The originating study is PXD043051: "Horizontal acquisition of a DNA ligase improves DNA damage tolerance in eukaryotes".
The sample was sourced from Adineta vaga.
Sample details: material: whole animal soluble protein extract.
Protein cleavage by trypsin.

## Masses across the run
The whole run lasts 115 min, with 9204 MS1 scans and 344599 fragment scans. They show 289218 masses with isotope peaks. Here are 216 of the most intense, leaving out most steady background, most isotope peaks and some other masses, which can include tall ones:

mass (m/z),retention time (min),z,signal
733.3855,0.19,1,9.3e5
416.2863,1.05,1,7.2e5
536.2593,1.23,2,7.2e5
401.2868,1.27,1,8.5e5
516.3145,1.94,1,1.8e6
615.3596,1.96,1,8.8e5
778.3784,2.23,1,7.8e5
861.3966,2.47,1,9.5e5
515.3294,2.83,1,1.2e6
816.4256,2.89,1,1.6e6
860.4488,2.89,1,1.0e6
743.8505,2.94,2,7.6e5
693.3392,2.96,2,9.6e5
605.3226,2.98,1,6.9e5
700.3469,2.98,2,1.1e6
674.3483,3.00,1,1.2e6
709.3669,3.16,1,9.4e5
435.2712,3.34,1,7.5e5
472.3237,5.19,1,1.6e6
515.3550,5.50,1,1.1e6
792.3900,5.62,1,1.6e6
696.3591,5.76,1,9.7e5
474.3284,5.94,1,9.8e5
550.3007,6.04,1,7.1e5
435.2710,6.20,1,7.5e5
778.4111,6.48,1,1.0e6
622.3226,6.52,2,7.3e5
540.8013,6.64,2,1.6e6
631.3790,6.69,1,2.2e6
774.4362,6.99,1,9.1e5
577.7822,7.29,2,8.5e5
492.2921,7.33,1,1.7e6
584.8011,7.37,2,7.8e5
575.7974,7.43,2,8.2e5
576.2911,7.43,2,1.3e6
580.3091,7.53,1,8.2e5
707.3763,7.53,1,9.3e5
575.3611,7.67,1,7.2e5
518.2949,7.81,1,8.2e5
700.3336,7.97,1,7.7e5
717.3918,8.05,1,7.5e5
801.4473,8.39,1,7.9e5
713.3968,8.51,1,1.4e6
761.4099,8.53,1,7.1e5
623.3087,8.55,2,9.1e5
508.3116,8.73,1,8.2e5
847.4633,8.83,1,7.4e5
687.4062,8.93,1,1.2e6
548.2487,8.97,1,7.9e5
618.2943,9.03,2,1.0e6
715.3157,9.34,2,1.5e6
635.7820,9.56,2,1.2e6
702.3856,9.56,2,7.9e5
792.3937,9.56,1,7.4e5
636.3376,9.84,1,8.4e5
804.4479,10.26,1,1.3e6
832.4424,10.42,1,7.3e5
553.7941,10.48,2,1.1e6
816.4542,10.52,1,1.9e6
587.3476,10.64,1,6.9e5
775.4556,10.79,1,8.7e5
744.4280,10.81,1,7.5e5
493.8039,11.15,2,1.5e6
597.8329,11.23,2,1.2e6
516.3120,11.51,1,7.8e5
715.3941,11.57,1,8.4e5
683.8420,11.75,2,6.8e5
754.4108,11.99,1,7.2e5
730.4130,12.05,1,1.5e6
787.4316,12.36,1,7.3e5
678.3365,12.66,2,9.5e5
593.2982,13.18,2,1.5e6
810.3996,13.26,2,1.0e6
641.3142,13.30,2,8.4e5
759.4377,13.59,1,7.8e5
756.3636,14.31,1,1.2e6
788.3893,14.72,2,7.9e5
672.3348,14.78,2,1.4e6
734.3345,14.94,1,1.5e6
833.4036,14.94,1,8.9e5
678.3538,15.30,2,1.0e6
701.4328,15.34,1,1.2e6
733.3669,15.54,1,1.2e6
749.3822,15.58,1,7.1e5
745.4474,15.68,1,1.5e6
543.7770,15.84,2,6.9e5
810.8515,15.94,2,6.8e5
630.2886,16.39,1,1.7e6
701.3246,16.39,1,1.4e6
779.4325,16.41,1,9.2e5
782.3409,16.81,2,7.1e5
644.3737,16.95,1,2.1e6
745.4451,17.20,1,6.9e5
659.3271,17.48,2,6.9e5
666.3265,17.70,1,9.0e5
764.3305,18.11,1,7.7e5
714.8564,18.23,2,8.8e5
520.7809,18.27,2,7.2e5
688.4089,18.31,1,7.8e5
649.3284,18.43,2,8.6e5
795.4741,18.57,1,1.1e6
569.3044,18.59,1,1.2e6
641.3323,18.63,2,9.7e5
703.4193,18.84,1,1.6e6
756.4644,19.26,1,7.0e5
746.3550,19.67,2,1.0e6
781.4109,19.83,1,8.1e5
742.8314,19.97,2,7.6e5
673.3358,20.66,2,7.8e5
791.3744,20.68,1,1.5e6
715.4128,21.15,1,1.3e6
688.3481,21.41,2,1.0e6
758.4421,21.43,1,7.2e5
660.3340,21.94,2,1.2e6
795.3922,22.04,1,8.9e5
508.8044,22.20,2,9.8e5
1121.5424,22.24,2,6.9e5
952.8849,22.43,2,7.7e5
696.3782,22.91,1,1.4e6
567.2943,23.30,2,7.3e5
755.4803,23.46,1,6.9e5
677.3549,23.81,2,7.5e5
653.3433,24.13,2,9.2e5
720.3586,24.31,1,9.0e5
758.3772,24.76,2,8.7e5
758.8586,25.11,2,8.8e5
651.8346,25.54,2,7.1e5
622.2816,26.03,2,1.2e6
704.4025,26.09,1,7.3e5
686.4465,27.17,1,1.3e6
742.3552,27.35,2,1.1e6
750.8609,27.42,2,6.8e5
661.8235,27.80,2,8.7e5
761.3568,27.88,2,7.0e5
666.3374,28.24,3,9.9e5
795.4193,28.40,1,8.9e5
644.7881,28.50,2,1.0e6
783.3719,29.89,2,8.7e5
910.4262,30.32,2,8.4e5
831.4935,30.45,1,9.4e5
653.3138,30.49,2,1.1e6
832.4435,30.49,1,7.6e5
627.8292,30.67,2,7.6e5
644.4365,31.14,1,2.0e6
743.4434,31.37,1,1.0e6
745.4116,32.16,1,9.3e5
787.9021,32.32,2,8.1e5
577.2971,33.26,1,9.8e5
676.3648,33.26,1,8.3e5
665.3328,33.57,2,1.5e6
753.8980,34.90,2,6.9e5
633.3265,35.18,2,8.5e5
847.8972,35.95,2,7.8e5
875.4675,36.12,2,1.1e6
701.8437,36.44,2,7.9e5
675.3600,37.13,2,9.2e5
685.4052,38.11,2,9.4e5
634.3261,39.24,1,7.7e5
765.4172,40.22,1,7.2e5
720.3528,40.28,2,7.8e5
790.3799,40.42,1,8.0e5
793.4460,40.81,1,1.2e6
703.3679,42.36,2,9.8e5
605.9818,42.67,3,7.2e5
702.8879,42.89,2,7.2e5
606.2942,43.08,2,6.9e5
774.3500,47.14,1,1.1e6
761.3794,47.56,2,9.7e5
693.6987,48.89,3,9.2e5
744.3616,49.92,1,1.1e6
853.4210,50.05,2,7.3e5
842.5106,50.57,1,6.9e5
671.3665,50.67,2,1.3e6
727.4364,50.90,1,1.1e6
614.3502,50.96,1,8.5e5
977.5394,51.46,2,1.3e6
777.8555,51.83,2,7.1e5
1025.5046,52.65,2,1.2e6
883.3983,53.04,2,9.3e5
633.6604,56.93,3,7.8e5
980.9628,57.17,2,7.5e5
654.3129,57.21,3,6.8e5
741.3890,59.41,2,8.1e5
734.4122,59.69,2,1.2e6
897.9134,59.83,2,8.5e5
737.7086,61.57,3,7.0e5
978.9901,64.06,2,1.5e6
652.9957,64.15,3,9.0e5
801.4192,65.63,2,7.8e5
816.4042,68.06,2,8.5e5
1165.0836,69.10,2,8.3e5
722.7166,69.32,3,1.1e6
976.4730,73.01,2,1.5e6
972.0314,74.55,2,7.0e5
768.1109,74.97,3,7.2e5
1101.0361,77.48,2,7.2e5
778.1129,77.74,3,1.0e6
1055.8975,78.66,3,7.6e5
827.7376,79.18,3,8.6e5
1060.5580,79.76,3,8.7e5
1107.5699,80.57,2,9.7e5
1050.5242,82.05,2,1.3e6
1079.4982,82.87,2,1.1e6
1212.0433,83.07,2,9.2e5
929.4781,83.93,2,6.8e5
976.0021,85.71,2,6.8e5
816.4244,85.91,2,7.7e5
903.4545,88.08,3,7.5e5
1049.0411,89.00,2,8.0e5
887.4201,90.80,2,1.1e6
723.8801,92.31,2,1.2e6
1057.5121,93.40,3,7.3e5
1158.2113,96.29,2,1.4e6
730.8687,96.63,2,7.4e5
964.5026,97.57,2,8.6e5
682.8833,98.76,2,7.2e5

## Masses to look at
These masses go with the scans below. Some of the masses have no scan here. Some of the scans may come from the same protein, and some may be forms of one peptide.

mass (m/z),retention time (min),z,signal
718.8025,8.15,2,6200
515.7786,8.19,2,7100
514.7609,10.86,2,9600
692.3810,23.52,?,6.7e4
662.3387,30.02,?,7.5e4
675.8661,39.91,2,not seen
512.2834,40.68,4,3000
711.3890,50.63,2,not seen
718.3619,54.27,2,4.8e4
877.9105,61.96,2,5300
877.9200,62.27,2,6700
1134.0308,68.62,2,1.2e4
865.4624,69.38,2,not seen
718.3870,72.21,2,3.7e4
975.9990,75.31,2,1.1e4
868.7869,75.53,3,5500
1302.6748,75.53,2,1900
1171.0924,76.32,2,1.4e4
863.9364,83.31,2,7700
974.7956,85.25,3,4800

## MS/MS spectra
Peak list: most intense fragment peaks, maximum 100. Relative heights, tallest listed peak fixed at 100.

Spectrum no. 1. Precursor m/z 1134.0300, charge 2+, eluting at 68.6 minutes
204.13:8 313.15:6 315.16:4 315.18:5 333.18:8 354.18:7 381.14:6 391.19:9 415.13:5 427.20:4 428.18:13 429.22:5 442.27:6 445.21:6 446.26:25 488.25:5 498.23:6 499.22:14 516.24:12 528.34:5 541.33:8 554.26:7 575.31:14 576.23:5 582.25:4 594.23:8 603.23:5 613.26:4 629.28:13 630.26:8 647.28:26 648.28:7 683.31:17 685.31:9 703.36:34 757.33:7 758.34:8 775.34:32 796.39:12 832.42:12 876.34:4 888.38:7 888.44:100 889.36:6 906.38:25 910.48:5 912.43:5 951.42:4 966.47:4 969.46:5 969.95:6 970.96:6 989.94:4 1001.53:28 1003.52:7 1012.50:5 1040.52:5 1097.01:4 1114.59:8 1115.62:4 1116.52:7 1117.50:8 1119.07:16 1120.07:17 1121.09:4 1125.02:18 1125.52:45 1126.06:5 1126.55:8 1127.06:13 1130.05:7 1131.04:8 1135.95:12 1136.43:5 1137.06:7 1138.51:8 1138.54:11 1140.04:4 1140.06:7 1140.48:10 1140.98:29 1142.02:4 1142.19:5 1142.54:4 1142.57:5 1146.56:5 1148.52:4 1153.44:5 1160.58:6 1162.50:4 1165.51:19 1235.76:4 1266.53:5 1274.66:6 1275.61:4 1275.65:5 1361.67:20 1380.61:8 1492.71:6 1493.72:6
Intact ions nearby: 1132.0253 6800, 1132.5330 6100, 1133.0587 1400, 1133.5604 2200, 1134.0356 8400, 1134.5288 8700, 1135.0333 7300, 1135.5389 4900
Candidates, best first:
1. GSSVNAMQMSC(cam)LLGQQELEGK [99%]
Explained peaks: 888.44 y8; 1125.52 p-NH3++; 703.36 y6; 775.34 b8; 1001.53 y9; 647.28 b7; 446.26 y4; 906.38 b9; 1361.67 y12; 1125.02 p-H2O++; 575.31 y5; 499.22 b6-NH3; 428.18 b5-NH3; 629.28 b7-H2O; 516.24 b6; 630.26 b7-NH3; 333.18 y3; 204.13 y2; 757.33 b8-H2O; 888.38 b9-H2O; 1493.72 y13 iso1; 313.15 b4-H2O; 445.21 b5; 1492.71 y13; 498.23 b6-H2O; 889.36 b9-NH3; 488.25 a6; 1136.43 b11-NH3; 1266.53 b12; 1153.44 b11; 427.20 b5-H2O; 1097.01 y20-NH3++; 315.16 y3-H2O

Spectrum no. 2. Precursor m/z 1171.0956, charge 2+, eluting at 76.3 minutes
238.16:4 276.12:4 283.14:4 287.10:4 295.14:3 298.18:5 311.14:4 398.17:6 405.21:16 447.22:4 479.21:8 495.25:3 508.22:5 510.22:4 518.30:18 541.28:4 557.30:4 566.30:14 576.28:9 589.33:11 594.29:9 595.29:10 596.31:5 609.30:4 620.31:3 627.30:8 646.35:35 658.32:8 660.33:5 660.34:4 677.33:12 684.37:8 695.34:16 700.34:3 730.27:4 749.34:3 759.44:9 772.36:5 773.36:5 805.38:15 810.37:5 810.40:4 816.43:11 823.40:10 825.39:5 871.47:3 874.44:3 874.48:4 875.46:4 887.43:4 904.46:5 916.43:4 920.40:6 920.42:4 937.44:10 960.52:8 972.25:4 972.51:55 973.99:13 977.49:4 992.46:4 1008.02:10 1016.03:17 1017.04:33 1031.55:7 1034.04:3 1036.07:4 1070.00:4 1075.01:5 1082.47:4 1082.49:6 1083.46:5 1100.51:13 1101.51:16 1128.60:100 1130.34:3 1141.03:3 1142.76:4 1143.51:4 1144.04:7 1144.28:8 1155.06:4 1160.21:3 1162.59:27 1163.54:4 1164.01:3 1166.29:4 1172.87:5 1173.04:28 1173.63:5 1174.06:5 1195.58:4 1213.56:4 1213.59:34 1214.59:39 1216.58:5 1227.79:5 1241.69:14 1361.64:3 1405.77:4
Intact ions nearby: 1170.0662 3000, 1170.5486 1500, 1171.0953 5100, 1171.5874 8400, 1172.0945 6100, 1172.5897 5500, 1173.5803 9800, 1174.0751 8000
Candidates, best first:
1. FYSPVTQNYLPASNLGAITER [99%]
Explained peaks: 1128.60 y11; 972.51 y18++; 1214.59 b10 iso1; 646.35 y6; 1213.59 b10; 1162.59 p-NH3++; 518.30 y4; 1016.03 y19++; 405.21 y3; 695.34 b6; 1101.51 b9 iso1; 805.38 b7-H2O; 1241.69 y12; 566.30 a5; 1100.51 b9; 677.33 b6-H2O; 589.33 y5; 937.44 b8; 823.40 b7; 594.29 b5; 576.28 b5-H2O; 759.44 y7; 960.52 y9; 1031.55 y10; 398.17 b3; 1082.49 b9-H2O; 298.18 int PVT; 920.42 b8-NH3; 1195.58 b10-H2O; 311.14 b2; 283.14 a2; 447.22 int YSPV

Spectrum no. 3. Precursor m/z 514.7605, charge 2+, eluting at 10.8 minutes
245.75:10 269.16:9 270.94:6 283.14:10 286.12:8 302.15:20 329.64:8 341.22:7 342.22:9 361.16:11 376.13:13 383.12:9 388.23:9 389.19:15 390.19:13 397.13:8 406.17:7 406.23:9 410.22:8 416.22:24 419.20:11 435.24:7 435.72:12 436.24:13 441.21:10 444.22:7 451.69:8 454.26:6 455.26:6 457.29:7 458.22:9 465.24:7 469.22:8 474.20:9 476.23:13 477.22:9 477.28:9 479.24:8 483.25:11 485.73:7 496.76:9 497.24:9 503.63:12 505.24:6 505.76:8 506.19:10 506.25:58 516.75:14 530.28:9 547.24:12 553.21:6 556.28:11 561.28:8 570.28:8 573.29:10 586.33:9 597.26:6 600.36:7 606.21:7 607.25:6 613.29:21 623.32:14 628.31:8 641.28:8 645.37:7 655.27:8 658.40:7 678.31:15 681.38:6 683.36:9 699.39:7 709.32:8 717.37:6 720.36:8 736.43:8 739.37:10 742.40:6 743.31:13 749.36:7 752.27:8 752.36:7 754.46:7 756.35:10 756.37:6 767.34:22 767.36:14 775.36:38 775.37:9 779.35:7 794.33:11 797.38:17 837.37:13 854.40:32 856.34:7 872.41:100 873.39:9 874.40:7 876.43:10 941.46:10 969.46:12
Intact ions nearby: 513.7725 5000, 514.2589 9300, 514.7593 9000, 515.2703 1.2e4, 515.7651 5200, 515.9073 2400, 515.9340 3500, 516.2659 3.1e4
Candidates, best first:
1. RPPMMPSGR [99%]
Explained peaks: 872.41 y8; 506.25 p-NH3++; 775.36 y7; 854.40 b8; 416.22 y4; 613.29 b5; 302.15 y3-NH3; 797.38 b7; 678.31 y6; 390.19 b7-H2O++; 837.37 b8-NH3; 505.76 p-H2O++; 641.28 int PPMMPS; 779.35 b7-H2O

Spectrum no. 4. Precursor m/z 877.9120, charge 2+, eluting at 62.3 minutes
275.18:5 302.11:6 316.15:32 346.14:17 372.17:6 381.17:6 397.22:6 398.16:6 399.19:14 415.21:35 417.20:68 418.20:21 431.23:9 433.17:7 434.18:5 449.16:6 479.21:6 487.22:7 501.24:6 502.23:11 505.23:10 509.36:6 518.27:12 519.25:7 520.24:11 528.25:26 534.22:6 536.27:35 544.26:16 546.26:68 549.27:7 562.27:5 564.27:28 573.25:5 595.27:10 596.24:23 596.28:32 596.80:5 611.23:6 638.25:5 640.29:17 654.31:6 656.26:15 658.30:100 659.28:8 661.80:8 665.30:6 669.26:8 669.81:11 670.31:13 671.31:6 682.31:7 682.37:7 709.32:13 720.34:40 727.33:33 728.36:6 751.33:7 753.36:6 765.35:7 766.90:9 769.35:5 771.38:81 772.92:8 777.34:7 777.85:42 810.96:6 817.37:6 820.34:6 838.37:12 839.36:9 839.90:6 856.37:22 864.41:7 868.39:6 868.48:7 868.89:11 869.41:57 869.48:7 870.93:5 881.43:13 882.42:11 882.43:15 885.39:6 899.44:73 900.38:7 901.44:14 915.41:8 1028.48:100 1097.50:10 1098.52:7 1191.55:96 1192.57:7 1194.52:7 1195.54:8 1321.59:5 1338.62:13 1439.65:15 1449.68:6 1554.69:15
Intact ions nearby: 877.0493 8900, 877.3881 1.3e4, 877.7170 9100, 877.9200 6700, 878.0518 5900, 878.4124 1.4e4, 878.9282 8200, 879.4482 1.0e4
Candidates, best first:
1. SLDTFYEQINEHMK [99%]
Explained peaks: 1028.48 y8; 658.30 y5; 1191.55 y9; 771.38 y6; 899.44 y7; 546.26 b5-H2O; 417.20 b4; 777.85 y12++; 720.34 y11++; 536.27 a5; 415.21 y3; 727.33 b6; 316.15 b3; 596.28 y9++; 564.27 b5; 856.37 b7; 640.29 y5-H2O; 544.26 y4; 1439.65 y11; 1554.69 y12; 399.19 b4-H2O; 1338.62 y10; 709.32 b6-H2O; 670.31 y10++ iso1; 881.43 y7-H2O; 838.37 b7-H2O; 868.89 p-H2O++; 669.81 y10++; 882.42 y7-NH3; 1194.52 b10-NH3; 1321.59 y10-NH3

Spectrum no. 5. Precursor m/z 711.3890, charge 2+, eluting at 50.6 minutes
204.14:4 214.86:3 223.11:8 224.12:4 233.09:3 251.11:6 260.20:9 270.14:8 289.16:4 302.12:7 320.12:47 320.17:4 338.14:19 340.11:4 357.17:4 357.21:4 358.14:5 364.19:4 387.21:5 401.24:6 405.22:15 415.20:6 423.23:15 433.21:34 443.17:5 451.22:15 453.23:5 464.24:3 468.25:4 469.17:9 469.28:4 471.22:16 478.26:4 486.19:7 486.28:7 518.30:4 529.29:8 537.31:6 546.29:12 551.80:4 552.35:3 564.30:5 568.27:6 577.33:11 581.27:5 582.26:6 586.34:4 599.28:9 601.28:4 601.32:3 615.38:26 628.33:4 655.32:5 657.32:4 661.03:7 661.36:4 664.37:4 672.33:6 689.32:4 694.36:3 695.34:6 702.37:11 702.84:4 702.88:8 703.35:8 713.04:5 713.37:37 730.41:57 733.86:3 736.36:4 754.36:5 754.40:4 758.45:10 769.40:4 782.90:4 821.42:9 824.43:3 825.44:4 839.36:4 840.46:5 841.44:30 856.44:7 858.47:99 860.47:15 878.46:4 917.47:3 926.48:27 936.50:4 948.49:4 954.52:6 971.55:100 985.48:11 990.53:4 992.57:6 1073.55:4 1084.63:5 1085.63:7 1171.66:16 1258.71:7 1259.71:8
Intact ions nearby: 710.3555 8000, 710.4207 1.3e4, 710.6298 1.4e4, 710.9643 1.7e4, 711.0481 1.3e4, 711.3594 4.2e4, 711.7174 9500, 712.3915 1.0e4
Candidates, best first:
1. YSSIIQDNQLIK [99%]
Explained peaks: 971.55 y8; 858.47 y7; 730.41 y6; 320.12 b3-H2O; 433.21 b4-H2O; 841.44 y7-NH3; 615.38 y5; 338.14 b3; 471.22 int IQDN; 1171.66 y10; 423.23 a4; 451.22 b4; 546.29 b5-H2O; 577.33 y10-H2O++; 702.37 p-H2O++; 260.20 y2; 1259.71 y11 iso1; 223.11 a2; 702.88 p-NH3++; 1085.63 y9 iso1; 1258.71 y11; 486.28 y8++; 954.52 y8-NH3; 401.24 int SSII; 251.11 b2; 358.14 int QDN; 840.46 y7-H2O; 1084.63 y9; 564.30 b5; 586.34 y10++; 233.09 b2-H2O

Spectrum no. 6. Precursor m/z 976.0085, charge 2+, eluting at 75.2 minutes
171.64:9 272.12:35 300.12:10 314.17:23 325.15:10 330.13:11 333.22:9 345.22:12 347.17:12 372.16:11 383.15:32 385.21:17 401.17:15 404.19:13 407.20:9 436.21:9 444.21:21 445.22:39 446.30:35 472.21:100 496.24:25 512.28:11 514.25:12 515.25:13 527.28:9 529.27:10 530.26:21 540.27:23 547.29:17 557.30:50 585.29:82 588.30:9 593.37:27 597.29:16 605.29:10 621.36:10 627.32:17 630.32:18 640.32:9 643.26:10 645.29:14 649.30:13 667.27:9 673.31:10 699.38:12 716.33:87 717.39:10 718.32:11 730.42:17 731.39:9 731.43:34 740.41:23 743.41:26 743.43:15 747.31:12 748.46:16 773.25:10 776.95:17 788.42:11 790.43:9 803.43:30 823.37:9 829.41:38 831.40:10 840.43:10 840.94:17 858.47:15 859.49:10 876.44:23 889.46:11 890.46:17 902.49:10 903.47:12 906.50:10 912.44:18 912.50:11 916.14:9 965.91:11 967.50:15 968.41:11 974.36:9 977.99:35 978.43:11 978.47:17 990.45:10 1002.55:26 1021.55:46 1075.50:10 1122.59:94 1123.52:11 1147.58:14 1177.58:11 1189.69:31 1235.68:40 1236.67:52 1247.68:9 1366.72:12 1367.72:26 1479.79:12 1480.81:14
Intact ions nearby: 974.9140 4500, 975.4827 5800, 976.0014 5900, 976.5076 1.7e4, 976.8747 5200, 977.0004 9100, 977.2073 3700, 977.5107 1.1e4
Candidates, best first:
1. AEAAELMITYQHFLVSK [98%]
Explained peaks: 472.21 b5; 1122.59 y9; 716.33 b7; 585.29 b6; 1236.67 y10 iso1; 557.30 a6; 1021.55 y8; 1235.68 y10; 829.41 b8; 446.30 y4; 272.12 b3; 593.37 y5; 740.41 y12++; 314.17 int AEL; 912.44 b9-H2O; 385.21 int AAEL; 730.42 y6; 840.94 y14++ iso1; 401.17 int EAAE; 858.47 y7; 967.50 p-NH3++; 1366.72 y11; 1479.79 y12; 325.15 b4-H2O; 1075.50 b10-H2O; 840.43 y14++; 333.22 y3; 731.39 y12-H2O++

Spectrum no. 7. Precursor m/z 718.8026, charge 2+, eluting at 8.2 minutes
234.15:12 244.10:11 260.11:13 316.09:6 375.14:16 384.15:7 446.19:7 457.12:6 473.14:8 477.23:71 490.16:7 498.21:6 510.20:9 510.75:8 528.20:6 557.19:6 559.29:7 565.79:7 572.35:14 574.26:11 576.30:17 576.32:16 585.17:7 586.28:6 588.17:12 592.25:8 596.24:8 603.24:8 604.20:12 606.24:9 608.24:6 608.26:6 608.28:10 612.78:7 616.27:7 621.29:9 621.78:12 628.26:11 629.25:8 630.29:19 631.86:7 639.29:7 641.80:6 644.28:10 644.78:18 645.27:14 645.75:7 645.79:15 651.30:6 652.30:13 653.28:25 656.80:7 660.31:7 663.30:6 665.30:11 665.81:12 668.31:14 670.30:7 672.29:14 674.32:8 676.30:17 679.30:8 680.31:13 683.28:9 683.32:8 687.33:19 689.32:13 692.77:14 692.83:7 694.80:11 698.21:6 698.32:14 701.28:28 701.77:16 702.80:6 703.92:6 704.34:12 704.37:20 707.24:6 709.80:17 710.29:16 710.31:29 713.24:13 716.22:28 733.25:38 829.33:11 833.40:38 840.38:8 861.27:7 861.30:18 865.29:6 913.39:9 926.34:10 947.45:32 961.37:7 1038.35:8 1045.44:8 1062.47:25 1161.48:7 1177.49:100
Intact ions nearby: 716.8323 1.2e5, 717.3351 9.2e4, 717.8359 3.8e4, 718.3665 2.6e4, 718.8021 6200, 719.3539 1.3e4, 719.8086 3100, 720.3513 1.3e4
Candidates, best first:
1. MQDDNEQVE(cam)GSK [60%]
2. MQDDNEQVEGSK(cam) [10%]
The peaks do not settle the modification site.
Explained peaks under the best match: 1177.49 y10; 477.23 y4; 833.40 y7; 733.25 b6; 947.45 y8; 716.22 b6-NH3; 653.28 y11++; 1062.47 y9; 704.37 y6; 687.33 y6-NH3; 644.78 y11-NH3++; 861.30 b7; 709.80 p-H2O++; 576.30 y5; 375.14 b3; 710.29 p-NH3++; 260.11 b2; 604.20 b5; 234.15 y2; 644.28 y11-H2O++; 1045.44 y9-NH3; 473.14 b4-NH3; 490.16 b4

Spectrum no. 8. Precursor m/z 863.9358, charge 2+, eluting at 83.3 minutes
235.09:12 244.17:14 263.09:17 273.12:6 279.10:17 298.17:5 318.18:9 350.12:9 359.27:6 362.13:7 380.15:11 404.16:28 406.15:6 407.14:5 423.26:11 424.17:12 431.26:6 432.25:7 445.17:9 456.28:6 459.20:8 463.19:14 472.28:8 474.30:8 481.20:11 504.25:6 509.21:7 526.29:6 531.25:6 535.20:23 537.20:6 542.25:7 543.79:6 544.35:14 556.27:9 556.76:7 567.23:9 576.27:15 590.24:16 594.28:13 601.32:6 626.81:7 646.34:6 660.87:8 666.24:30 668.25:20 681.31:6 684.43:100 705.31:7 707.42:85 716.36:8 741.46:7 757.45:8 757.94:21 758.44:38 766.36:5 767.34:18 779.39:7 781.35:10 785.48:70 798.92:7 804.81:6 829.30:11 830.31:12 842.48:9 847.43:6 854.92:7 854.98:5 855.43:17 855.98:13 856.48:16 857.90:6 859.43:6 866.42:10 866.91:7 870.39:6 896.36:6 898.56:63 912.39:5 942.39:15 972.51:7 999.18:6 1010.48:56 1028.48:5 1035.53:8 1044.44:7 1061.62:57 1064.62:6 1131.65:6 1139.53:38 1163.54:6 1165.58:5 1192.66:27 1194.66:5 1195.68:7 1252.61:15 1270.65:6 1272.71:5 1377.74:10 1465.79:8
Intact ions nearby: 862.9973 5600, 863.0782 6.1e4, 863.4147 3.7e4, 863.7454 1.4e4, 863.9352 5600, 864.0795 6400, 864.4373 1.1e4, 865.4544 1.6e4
Candidates, best first:
1. MMSGQMYLTPLDVLK [99%]
Explained peaks: 684.43 y6; 785.48 y7; 898.56 y8; 1061.62 y9; 666.24 b6; 404.16 int MSGQ; 1192.66 y10; 535.20 b5; 855.43 p-NH3++; 263.09 b2; 942.39 b8; 235.09 a2; 829.30 b7; 1377.74 y12; 350.12 b3; 660.87 y11++; 474.30 y4; 854.92 p-H2O++; 359.27 y3; 456.28 y4-H2O; 273.12 int SGQ; 407.14 b4

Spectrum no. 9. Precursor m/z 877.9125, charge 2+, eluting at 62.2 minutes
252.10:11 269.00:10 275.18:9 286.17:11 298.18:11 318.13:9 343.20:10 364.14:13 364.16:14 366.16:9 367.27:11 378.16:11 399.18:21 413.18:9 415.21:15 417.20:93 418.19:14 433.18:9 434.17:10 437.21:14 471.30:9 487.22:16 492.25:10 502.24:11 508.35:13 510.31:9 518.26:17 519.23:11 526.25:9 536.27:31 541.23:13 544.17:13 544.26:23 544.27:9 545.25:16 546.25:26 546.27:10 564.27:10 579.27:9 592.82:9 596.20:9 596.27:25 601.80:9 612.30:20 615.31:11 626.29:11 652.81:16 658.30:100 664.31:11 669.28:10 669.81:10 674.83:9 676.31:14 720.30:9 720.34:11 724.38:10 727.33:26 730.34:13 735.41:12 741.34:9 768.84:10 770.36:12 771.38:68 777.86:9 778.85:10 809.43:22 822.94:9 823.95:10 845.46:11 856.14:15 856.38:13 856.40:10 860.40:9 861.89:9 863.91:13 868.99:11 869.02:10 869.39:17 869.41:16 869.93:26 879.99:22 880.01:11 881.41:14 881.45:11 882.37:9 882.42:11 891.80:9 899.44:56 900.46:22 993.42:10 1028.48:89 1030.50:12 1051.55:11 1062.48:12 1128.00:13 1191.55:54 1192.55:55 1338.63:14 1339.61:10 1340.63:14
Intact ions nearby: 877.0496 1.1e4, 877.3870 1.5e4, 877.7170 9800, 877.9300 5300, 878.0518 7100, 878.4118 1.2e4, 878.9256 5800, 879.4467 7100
Same precursor as scan 4 and at about the same time. Shared peaks include that scan's y7, y8, y9, y9++, y10, y10++, y11++ and y12++.
Candidates, best first:
1. SLDTFYEQINEHMK [99%]
Explained peaks: 658.30 y5; 417.20 b4; 1028.48 y8; 771.38 y6; 899.44 y7; 1192.55 y9 iso1; 1191.55 y9; 536.27 a5; 727.33 b6; 546.25 b5-H2O; 596.27 y9++; 544.26 y4; 399.18 b4-H2O; 869.39 p-NH3++; 415.21 y3; 1338.63 y10; 541.23 int TFYE; 856.38 b7; 730.34 b12-H2O++; 720.34 y11++; 882.42 y7-NH3; 768.84 y12-H2O++; 669.81 y10++; 564.27 b5; 526.25 y4-H2O; 777.86 y12++

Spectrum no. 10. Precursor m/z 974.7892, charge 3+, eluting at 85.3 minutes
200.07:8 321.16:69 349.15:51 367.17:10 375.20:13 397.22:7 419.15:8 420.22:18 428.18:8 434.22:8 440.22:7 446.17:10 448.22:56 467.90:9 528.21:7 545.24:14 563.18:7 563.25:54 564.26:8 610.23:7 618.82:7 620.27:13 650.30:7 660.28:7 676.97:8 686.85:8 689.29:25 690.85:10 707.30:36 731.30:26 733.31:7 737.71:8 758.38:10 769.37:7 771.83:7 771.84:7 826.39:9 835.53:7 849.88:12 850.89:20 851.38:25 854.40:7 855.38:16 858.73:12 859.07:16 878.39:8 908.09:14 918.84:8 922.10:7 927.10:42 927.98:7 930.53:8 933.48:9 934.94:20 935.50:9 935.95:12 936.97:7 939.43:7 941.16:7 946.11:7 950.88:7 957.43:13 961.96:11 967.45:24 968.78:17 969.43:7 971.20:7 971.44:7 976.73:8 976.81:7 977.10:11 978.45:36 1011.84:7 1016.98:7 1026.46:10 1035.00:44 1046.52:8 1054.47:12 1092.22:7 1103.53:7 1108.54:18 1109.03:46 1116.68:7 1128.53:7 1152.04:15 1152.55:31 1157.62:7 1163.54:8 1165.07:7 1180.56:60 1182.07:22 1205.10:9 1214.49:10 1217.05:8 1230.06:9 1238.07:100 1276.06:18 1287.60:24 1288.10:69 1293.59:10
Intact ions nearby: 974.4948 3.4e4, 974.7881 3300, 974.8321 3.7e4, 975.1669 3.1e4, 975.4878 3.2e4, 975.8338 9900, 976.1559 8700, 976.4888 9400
Candidates, best first:
1. SGGFVDGSFLSGIRPQEYFFHC(cam)MAGR [99%]
Explained peaks: 1238.07 y21++; 321.16 a4; 1288.10 y22++ iso1; 1180.56 y20++; 448.22 b5; 563.25 b6; 349.15 b4; 1035.00 y17++; 707.30 b8; 978.45 y16++; 1152.55 y19++ iso1; 731.30 y6; 689.29 b8-H2O; 1287.60 y22++; 967.45 b10; 934.94 y15++; 1108.54 y18++; 420.22 a5; 968.78 p-H2O+++; 1152.04 y19++; 545.24 b6-H2O; 620.27 b7; 1054.47 b11; 849.88 y13++; 690.85 b14++; 1026.46 y17-NH3++; 434.22 y4; 878.39 y7; 969.43 y16-H2O++; 1165.07 b21++; 771.83 y12++

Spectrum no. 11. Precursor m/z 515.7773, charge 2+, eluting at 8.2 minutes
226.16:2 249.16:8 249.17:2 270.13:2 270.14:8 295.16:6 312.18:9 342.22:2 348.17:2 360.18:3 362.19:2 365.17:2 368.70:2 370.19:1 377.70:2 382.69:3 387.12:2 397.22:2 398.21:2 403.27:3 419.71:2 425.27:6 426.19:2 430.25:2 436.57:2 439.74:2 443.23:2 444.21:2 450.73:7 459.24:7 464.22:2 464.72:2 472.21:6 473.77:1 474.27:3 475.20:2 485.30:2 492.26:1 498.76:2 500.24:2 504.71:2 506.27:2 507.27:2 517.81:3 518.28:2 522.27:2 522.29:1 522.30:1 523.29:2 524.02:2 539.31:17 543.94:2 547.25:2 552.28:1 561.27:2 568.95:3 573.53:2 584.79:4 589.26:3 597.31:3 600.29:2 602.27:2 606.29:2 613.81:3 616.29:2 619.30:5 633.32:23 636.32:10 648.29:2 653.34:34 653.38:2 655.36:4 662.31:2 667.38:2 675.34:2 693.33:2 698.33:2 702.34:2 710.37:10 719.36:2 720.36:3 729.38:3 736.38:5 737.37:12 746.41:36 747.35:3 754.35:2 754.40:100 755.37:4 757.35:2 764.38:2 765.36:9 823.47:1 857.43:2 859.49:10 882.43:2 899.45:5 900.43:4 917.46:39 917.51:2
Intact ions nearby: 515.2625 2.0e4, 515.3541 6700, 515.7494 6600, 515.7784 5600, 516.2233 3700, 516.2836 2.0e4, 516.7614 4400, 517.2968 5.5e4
Candidates, best first:
1. IYTNNIHR [99%]
Explained peaks: 754.40 y6; 917.46 y7; 653.34 y5; 539.31 y4; 737.37 y6-NH3; 636.32 y5-NH3; 312.18 y2; 249.16 a2; 459.24 y7++; 295.16 y2-NH3; 425.27 y3; 736.38 y6-H2O; 899.45 y7-H2O; 900.43 y7-NH3; 589.26 b5-NH3; 702.34 b6-NH3; 377.70 y6++; 507.27 p-NH3++; 606.29 b5; 368.70 y6-H2O++; 419.71 b7-H2O++; 719.36 b6; 522.27 y4-NH3

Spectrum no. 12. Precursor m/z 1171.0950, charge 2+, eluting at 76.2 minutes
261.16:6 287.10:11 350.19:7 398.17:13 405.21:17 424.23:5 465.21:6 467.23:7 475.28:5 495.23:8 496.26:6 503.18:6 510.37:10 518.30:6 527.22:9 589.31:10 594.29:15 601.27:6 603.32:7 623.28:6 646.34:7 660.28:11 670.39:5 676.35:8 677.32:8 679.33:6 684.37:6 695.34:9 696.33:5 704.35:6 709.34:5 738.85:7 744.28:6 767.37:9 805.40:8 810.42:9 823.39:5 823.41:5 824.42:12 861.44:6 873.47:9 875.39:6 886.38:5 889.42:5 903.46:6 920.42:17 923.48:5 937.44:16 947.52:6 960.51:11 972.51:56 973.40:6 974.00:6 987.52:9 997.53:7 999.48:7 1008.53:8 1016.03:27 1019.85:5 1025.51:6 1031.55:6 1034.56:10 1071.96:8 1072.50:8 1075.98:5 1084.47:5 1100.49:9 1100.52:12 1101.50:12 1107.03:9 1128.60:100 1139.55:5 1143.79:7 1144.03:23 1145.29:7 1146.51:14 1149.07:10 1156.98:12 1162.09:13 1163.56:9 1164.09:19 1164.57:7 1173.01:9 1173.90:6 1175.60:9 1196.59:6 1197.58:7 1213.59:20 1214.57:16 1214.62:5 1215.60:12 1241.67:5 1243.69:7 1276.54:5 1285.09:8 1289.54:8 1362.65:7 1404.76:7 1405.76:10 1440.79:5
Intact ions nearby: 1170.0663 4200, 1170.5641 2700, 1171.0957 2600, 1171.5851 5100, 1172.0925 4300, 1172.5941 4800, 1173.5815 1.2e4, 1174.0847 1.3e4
Same precursor as scan 2 and at about the same time. The peaks in common include scan 2's y3, y4, y9, y10, y11, y12, y18++ and y19++.
Candidates, best first:
1. FYSPVTQNYLPASNLGAITER [99%]
Explained peaks: 1128.60 y11; 972.51 y18++; 1016.03 y19++; 1213.59 b10; 920.42 b8-NH3; 405.21 y3; 937.44 b8; 594.29 b5; 398.17 b3; 1162.09 p-H2O++; 1100.52 b9; 960.51 y9; 1405.76 y13 iso1; 695.34 b6; 873.47 y8; 677.32 b6-H2O; 495.23 b4; 805.40 b7-H2O; 1404.76 y13; 467.23 a4; 518.30 y4; 1031.55 y10; 823.39 b7; 1241.67 y12

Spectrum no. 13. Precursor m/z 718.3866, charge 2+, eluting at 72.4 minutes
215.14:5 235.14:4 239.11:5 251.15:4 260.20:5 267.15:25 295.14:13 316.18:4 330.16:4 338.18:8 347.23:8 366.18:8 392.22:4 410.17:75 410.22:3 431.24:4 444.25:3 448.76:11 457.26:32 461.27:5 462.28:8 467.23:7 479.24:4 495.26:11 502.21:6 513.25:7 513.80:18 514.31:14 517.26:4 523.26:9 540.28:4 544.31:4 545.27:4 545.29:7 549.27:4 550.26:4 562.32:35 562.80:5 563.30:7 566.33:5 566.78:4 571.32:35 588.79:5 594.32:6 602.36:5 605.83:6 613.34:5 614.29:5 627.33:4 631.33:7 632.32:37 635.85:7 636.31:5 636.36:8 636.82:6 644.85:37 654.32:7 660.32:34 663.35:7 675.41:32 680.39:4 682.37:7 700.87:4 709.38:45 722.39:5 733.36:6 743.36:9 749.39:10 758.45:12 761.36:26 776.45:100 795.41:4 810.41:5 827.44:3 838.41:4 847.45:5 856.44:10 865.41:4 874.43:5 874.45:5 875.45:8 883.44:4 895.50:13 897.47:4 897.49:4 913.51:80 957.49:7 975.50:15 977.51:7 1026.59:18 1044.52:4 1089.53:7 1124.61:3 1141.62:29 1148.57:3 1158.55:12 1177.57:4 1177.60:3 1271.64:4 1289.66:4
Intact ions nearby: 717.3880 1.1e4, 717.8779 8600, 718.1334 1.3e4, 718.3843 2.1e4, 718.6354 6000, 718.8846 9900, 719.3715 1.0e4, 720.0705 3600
Candidates, best first:
1. FFDLHTLTNSLK [99%]
Explained peaks: 776.45 y7; 913.51 y8; 410.17 b3; 709.38 p-H2O++; 644.85 y11++; 632.32 a5; 562.32 y5; 571.32 y10++; 660.32 b5; 675.41 y6; 457.26 y8++; 1141.62 y10; 761.36 b6; 267.15 a2; 513.80 y9++; 1026.59 y9; 975.50 b8; 895.50 y8-H2O; 295.14 b2; 758.45 y7-H2O; 1158.55 b10-H2O; 495.26 a4; 856.44 b7-H2O; 523.26 b4; 743.36 b6-H2O; 347.23 y3; 366.18 int DLH; 467.23 int DLHT; 545.29 y5-NH3; 957.49 b8-H2O; 1089.53 b9; 635.85 y11-H2O++; 636.82 b11-NH3++; 733.36 a6; 260.20 y2; 215.14 int TL; 461.27 y4; 874.45 b7; 239.11 int HT; 588.79 b10++; 562.80 y10-NH3++; 479.24 b8-H2O++; 1289.66 b11; 1271.64 b11-H2O; 544.31 y5-H2O; 545.27 b9++; 1124.61 y10-NH3; 444.25 y4-NH3

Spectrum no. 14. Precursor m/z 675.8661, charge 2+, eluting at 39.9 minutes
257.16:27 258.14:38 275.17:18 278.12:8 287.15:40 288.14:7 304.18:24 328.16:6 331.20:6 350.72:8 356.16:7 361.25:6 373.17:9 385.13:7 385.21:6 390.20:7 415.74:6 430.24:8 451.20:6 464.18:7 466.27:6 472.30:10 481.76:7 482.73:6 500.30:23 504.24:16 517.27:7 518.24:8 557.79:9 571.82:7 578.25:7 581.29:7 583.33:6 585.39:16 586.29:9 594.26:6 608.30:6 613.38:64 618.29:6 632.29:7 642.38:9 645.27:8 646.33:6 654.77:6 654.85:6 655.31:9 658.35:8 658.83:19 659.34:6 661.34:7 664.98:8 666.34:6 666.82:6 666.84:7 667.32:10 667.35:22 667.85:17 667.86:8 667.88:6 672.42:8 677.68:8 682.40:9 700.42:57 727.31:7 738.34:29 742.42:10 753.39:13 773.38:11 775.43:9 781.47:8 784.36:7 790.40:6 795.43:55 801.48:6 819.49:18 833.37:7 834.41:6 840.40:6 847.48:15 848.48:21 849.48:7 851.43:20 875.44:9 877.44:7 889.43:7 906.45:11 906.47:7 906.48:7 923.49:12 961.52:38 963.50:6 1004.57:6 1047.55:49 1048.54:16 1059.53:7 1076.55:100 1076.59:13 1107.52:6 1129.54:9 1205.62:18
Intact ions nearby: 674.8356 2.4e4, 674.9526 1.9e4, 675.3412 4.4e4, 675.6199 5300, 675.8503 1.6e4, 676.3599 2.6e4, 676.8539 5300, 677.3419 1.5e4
Candidates, best first:
1. FRPVLSFNDQK [99%]
Explained peaks: 1076.55 b9; 613.38 b5; 700.42 b6; 1047.55 y9; 287.15 b2-NH3; 258.14 y2-NH3; 961.52 b8; 738.34 y6; 257.16 y2-H2O; 304.18 b2; 500.30 b4; 667.35 p-NH3++; 851.43 y7; 819.49 a7; 275.17 y2; 504.24 y4; 585.39 a5; 847.48 b7; 373.17 y3-NH3; 682.40 b6-H2O; 658.35 int PVLSFN; 672.42 a6; 350.72 b6++; 464.18 int SFND; 1059.53 b9-NH3; 390.20 y3; 834.41 y7-NH3; 415.74 b7-NH3++

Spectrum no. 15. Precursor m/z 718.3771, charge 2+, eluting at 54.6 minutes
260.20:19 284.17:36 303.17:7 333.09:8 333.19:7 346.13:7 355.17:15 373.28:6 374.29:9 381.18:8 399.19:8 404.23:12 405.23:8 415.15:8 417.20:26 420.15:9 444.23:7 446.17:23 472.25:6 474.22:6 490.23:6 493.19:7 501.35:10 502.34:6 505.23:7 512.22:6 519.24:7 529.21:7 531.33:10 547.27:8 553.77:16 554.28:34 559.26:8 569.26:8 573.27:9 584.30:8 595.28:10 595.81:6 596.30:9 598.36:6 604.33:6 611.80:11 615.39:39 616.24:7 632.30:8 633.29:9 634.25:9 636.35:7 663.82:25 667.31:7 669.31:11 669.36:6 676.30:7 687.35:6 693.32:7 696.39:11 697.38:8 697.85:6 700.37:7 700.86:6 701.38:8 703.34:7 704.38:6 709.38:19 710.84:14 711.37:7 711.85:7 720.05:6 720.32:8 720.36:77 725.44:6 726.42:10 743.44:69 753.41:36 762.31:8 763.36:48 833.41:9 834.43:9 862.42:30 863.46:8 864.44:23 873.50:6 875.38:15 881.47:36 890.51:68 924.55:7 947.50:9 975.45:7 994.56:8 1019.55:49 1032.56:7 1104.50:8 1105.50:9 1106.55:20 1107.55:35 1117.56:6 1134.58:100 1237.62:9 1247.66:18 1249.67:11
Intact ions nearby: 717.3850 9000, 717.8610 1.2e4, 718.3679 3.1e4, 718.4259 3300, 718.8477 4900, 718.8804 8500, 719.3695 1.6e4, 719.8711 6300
Candidates, best first:
1. TSIDEFQNQIIK [99%]
Explained peaks: 1134.58 y9; 743.44 y6; 890.51 y7; 1019.55 y8; 615.39 y5; 417.20 b4; 709.38 p-H2O++; 260.20 y2; 1247.66 y10; 726.42 y6-NH3; 501.35 y4; 399.19 b4-H2O; 693.32 b6; 505.23 int IDEF; 373.28 y3; 598.36 y5-NH3; 873.50 y7-NH3; 1117.56 y9-NH3

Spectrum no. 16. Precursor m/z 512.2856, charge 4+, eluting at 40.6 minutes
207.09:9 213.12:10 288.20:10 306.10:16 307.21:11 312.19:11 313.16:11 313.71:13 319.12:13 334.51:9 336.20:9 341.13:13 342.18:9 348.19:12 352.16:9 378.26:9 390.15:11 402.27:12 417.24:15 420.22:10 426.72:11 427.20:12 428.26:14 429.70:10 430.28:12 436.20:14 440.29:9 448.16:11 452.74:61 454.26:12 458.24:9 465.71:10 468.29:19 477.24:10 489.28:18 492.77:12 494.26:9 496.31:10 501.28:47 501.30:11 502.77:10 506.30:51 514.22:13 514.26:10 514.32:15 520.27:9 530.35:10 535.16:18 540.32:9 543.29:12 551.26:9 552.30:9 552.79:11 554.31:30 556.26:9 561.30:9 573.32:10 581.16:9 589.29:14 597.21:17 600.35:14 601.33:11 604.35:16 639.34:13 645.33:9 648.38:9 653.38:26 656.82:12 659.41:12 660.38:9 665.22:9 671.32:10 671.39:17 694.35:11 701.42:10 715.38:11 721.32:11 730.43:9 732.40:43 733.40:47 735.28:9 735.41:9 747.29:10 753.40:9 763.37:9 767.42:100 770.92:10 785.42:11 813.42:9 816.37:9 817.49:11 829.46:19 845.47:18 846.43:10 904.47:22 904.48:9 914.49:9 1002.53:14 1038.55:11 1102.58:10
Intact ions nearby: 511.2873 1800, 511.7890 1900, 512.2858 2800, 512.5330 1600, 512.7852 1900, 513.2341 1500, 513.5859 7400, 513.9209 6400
Candidates, best first:
1. KLTYPELVTPHNVHELR [99%]
Explained peaks: 767.42 y6; 452.74 y7++; 506.30 b4; 501.28 y8++; 732.40 b6; 554.31 y4; 653.38 y5; 904.47 y7; 489.28 b4-NH3; 845.47 b7; 417.24 y3; 601.33 y10++; 817.49 a7; 715.38 b6-NH3; 288.20 y2; 1102.58 y9; 770.92 y13++; 334.51 y8+++

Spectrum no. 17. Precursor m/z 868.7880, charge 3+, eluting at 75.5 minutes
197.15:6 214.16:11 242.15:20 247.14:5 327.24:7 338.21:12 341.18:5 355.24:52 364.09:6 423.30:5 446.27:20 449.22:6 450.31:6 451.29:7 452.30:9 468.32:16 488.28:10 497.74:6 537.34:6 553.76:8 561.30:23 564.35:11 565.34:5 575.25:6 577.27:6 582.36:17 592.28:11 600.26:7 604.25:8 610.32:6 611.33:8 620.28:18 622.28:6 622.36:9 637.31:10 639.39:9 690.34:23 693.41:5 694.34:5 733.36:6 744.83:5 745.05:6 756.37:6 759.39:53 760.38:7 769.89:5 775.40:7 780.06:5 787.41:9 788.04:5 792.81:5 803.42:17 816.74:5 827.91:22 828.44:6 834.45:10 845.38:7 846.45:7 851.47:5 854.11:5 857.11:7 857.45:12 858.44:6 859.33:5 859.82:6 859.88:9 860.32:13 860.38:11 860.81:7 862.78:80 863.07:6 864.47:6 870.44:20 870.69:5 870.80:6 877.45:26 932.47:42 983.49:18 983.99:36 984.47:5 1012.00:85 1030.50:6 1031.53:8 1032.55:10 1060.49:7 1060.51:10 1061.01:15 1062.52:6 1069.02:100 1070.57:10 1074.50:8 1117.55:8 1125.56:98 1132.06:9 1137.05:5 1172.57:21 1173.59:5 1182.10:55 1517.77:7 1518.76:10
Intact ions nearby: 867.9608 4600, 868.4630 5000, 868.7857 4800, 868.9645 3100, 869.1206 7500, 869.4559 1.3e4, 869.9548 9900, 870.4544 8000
Candidates, best first:
1. QLILNGPDVHPGANFVELEDGTIR [99%]
Explained peaks: 1069.02 y20++; 1125.56 y21++; 1012.00 y19++; 862.78 p-H2O+++; 1182.10 y22++; 759.39 y14++; 355.24 b3; 932.47 y8; 983.99 y18++ iso1; 877.45 y16++; 690.34 y6; 561.30 y5; 827.91 y15++; 242.15 b2; 446.27 y4; 983.49 y18++; 582.36 b5; 803.42 y7; 468.32 b4; 1061.01 y20-NH3++ iso1; 338.21 b3-NH3; 214.16 a2; 564.35 b5-H2O; 834.45 b8-NH3; 1518.76 y14 iso1; 1070.57 b10-NH3; 1060.51 y20-NH3++; 787.41 b15++; 622.36 b6-NH3; 639.39 b6; 1031.53 y9; 327.24 a3; 451.29 b4-NH3; 1517.77 y14; 450.31 b4-H2O; 828.44 b16-NH3++; 449.22 int PDVH; 851.47 b8; 1173.59 y22-NH3++; 565.34 b5-NH3

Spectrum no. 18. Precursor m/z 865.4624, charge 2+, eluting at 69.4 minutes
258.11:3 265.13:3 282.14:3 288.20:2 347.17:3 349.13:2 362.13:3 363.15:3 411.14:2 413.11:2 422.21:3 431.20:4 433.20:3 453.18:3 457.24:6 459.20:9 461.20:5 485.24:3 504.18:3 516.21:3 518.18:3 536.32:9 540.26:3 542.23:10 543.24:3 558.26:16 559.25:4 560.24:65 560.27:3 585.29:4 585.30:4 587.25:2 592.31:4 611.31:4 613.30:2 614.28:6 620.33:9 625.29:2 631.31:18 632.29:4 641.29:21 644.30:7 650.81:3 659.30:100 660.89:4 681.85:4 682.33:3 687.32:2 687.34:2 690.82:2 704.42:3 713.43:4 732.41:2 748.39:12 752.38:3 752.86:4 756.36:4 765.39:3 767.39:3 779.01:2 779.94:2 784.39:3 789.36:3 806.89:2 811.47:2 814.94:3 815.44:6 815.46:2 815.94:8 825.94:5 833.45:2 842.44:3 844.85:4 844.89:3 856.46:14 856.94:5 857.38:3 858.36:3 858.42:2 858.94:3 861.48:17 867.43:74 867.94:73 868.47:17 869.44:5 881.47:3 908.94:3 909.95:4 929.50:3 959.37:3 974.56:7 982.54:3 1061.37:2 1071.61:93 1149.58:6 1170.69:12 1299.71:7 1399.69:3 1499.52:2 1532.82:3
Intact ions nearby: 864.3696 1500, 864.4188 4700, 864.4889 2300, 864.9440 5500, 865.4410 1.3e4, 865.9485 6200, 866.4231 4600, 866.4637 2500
Candidates, best first:
1. TPTMEVPILQSSSALR [99%]
Explained peaks: 659.30 b6; 1071.61 y10; 560.24 b5; 641.29 b6-H2O; 631.31 a6; 861.48 y8; 558.26 int PTMEV; 856.46 p-H2O++; 748.39 y7; 1170.69 y11; 542.23 b5-H2O; 536.32 y10++; 620.33 y6; 815.94 y15++ iso2; 1299.71 y12; 974.56 y9; 815.44 y15++ iso1; 869.44 b8; 856.94 p-NH3++; 431.20 b4; 756.36 b7; 814.94 y15++; 982.54 b9; 282.14 b3-H2O; 288.20 y2

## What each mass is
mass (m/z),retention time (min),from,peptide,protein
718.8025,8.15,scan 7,MQDDNEQVE(cam)GSK (uncertain),"DNA-directed RNA polymerase subunit (A0A814CT36), if the peptide is right"
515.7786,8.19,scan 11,IYTNNIHR,DNA-directed RNA polymerase subunit (A0A814CT36)
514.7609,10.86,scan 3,RPPMMPSGR,DNA-directed RNA polymerase subunit (A0A814CT36)
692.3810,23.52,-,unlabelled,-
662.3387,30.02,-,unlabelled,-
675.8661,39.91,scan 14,FRPVLSFNDQK,DNA-directed RNA polymerase subunit (A0A814CT36)
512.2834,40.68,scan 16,KLTYPELVTPHNVHELR,DNA-directed RNA polymerase subunit (A0A814CT36)
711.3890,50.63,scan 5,YSSIIQDNQLIK,a variant or close relative of DNA-directed RNA polymerase subunit (A0A814CT36)
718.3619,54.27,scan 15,TSIDEFQNQIIK,DNA-directed RNA polymerase subunit (A0A814CT36)
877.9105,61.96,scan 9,SLDTFYEQINEHMK,DNA-directed RNA polymerase subunit (A0A814CT36)
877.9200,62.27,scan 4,SLDTFYEQINEHMK,DNA-directed RNA polymerase subunit (A0A814CT36)
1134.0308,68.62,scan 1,GSSVNAMQMSC(cam)LLGQQELEGK,DNA-directed RNA polymerase subunit (A0A814CT36)
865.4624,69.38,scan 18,TPTMEVPILQSSSALR,DNA-directed RNA polymerase subunit (A0A814CT36)
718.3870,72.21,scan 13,FFDLHTLTNSLK,DNA-directed RNA polymerase subunit (A0A814CT36)
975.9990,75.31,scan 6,AEAAELMITYQHFLVSK,DNA-directed RNA polymerase subunit (A0A814CT36)
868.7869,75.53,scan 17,QLILNGPDVHPGANFVELEDGTIR,DNA-directed RNA polymerase subunit (A0A814CT36)
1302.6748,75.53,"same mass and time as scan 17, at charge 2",QLILNGPDVHPGANFVELEDGTIR,DNA-directed RNA polymerase subunit (A0A814CT36)
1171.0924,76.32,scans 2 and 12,FYSPVTQNYLPASNLGAITER,DNA-directed RNA polymerase subunit (A0A814CT36)
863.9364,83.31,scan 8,MMSGQMYLTPLDVLK,a variant or close relative of DNA-directed RNA polymerase subunit (A0A814CT36)
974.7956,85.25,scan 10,SGGFVDGSFLSGIRPQEYFFHC(cam)MAGR,DNA-directed RNA polymerase subunit (A0A814CT36)

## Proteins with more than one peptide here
- Scans 1, 2, 3, 4, 5, 6, 8, 9, 10, 11, 12, 13, 14, 15, 16, 17 and 18: 15 peptides of DNA-directed RNA polymerase subunit (EDS130_LOCUS12001, A0A814CT36, Adineta ricciae) or of its close relatives. Scan 7 may belong here too.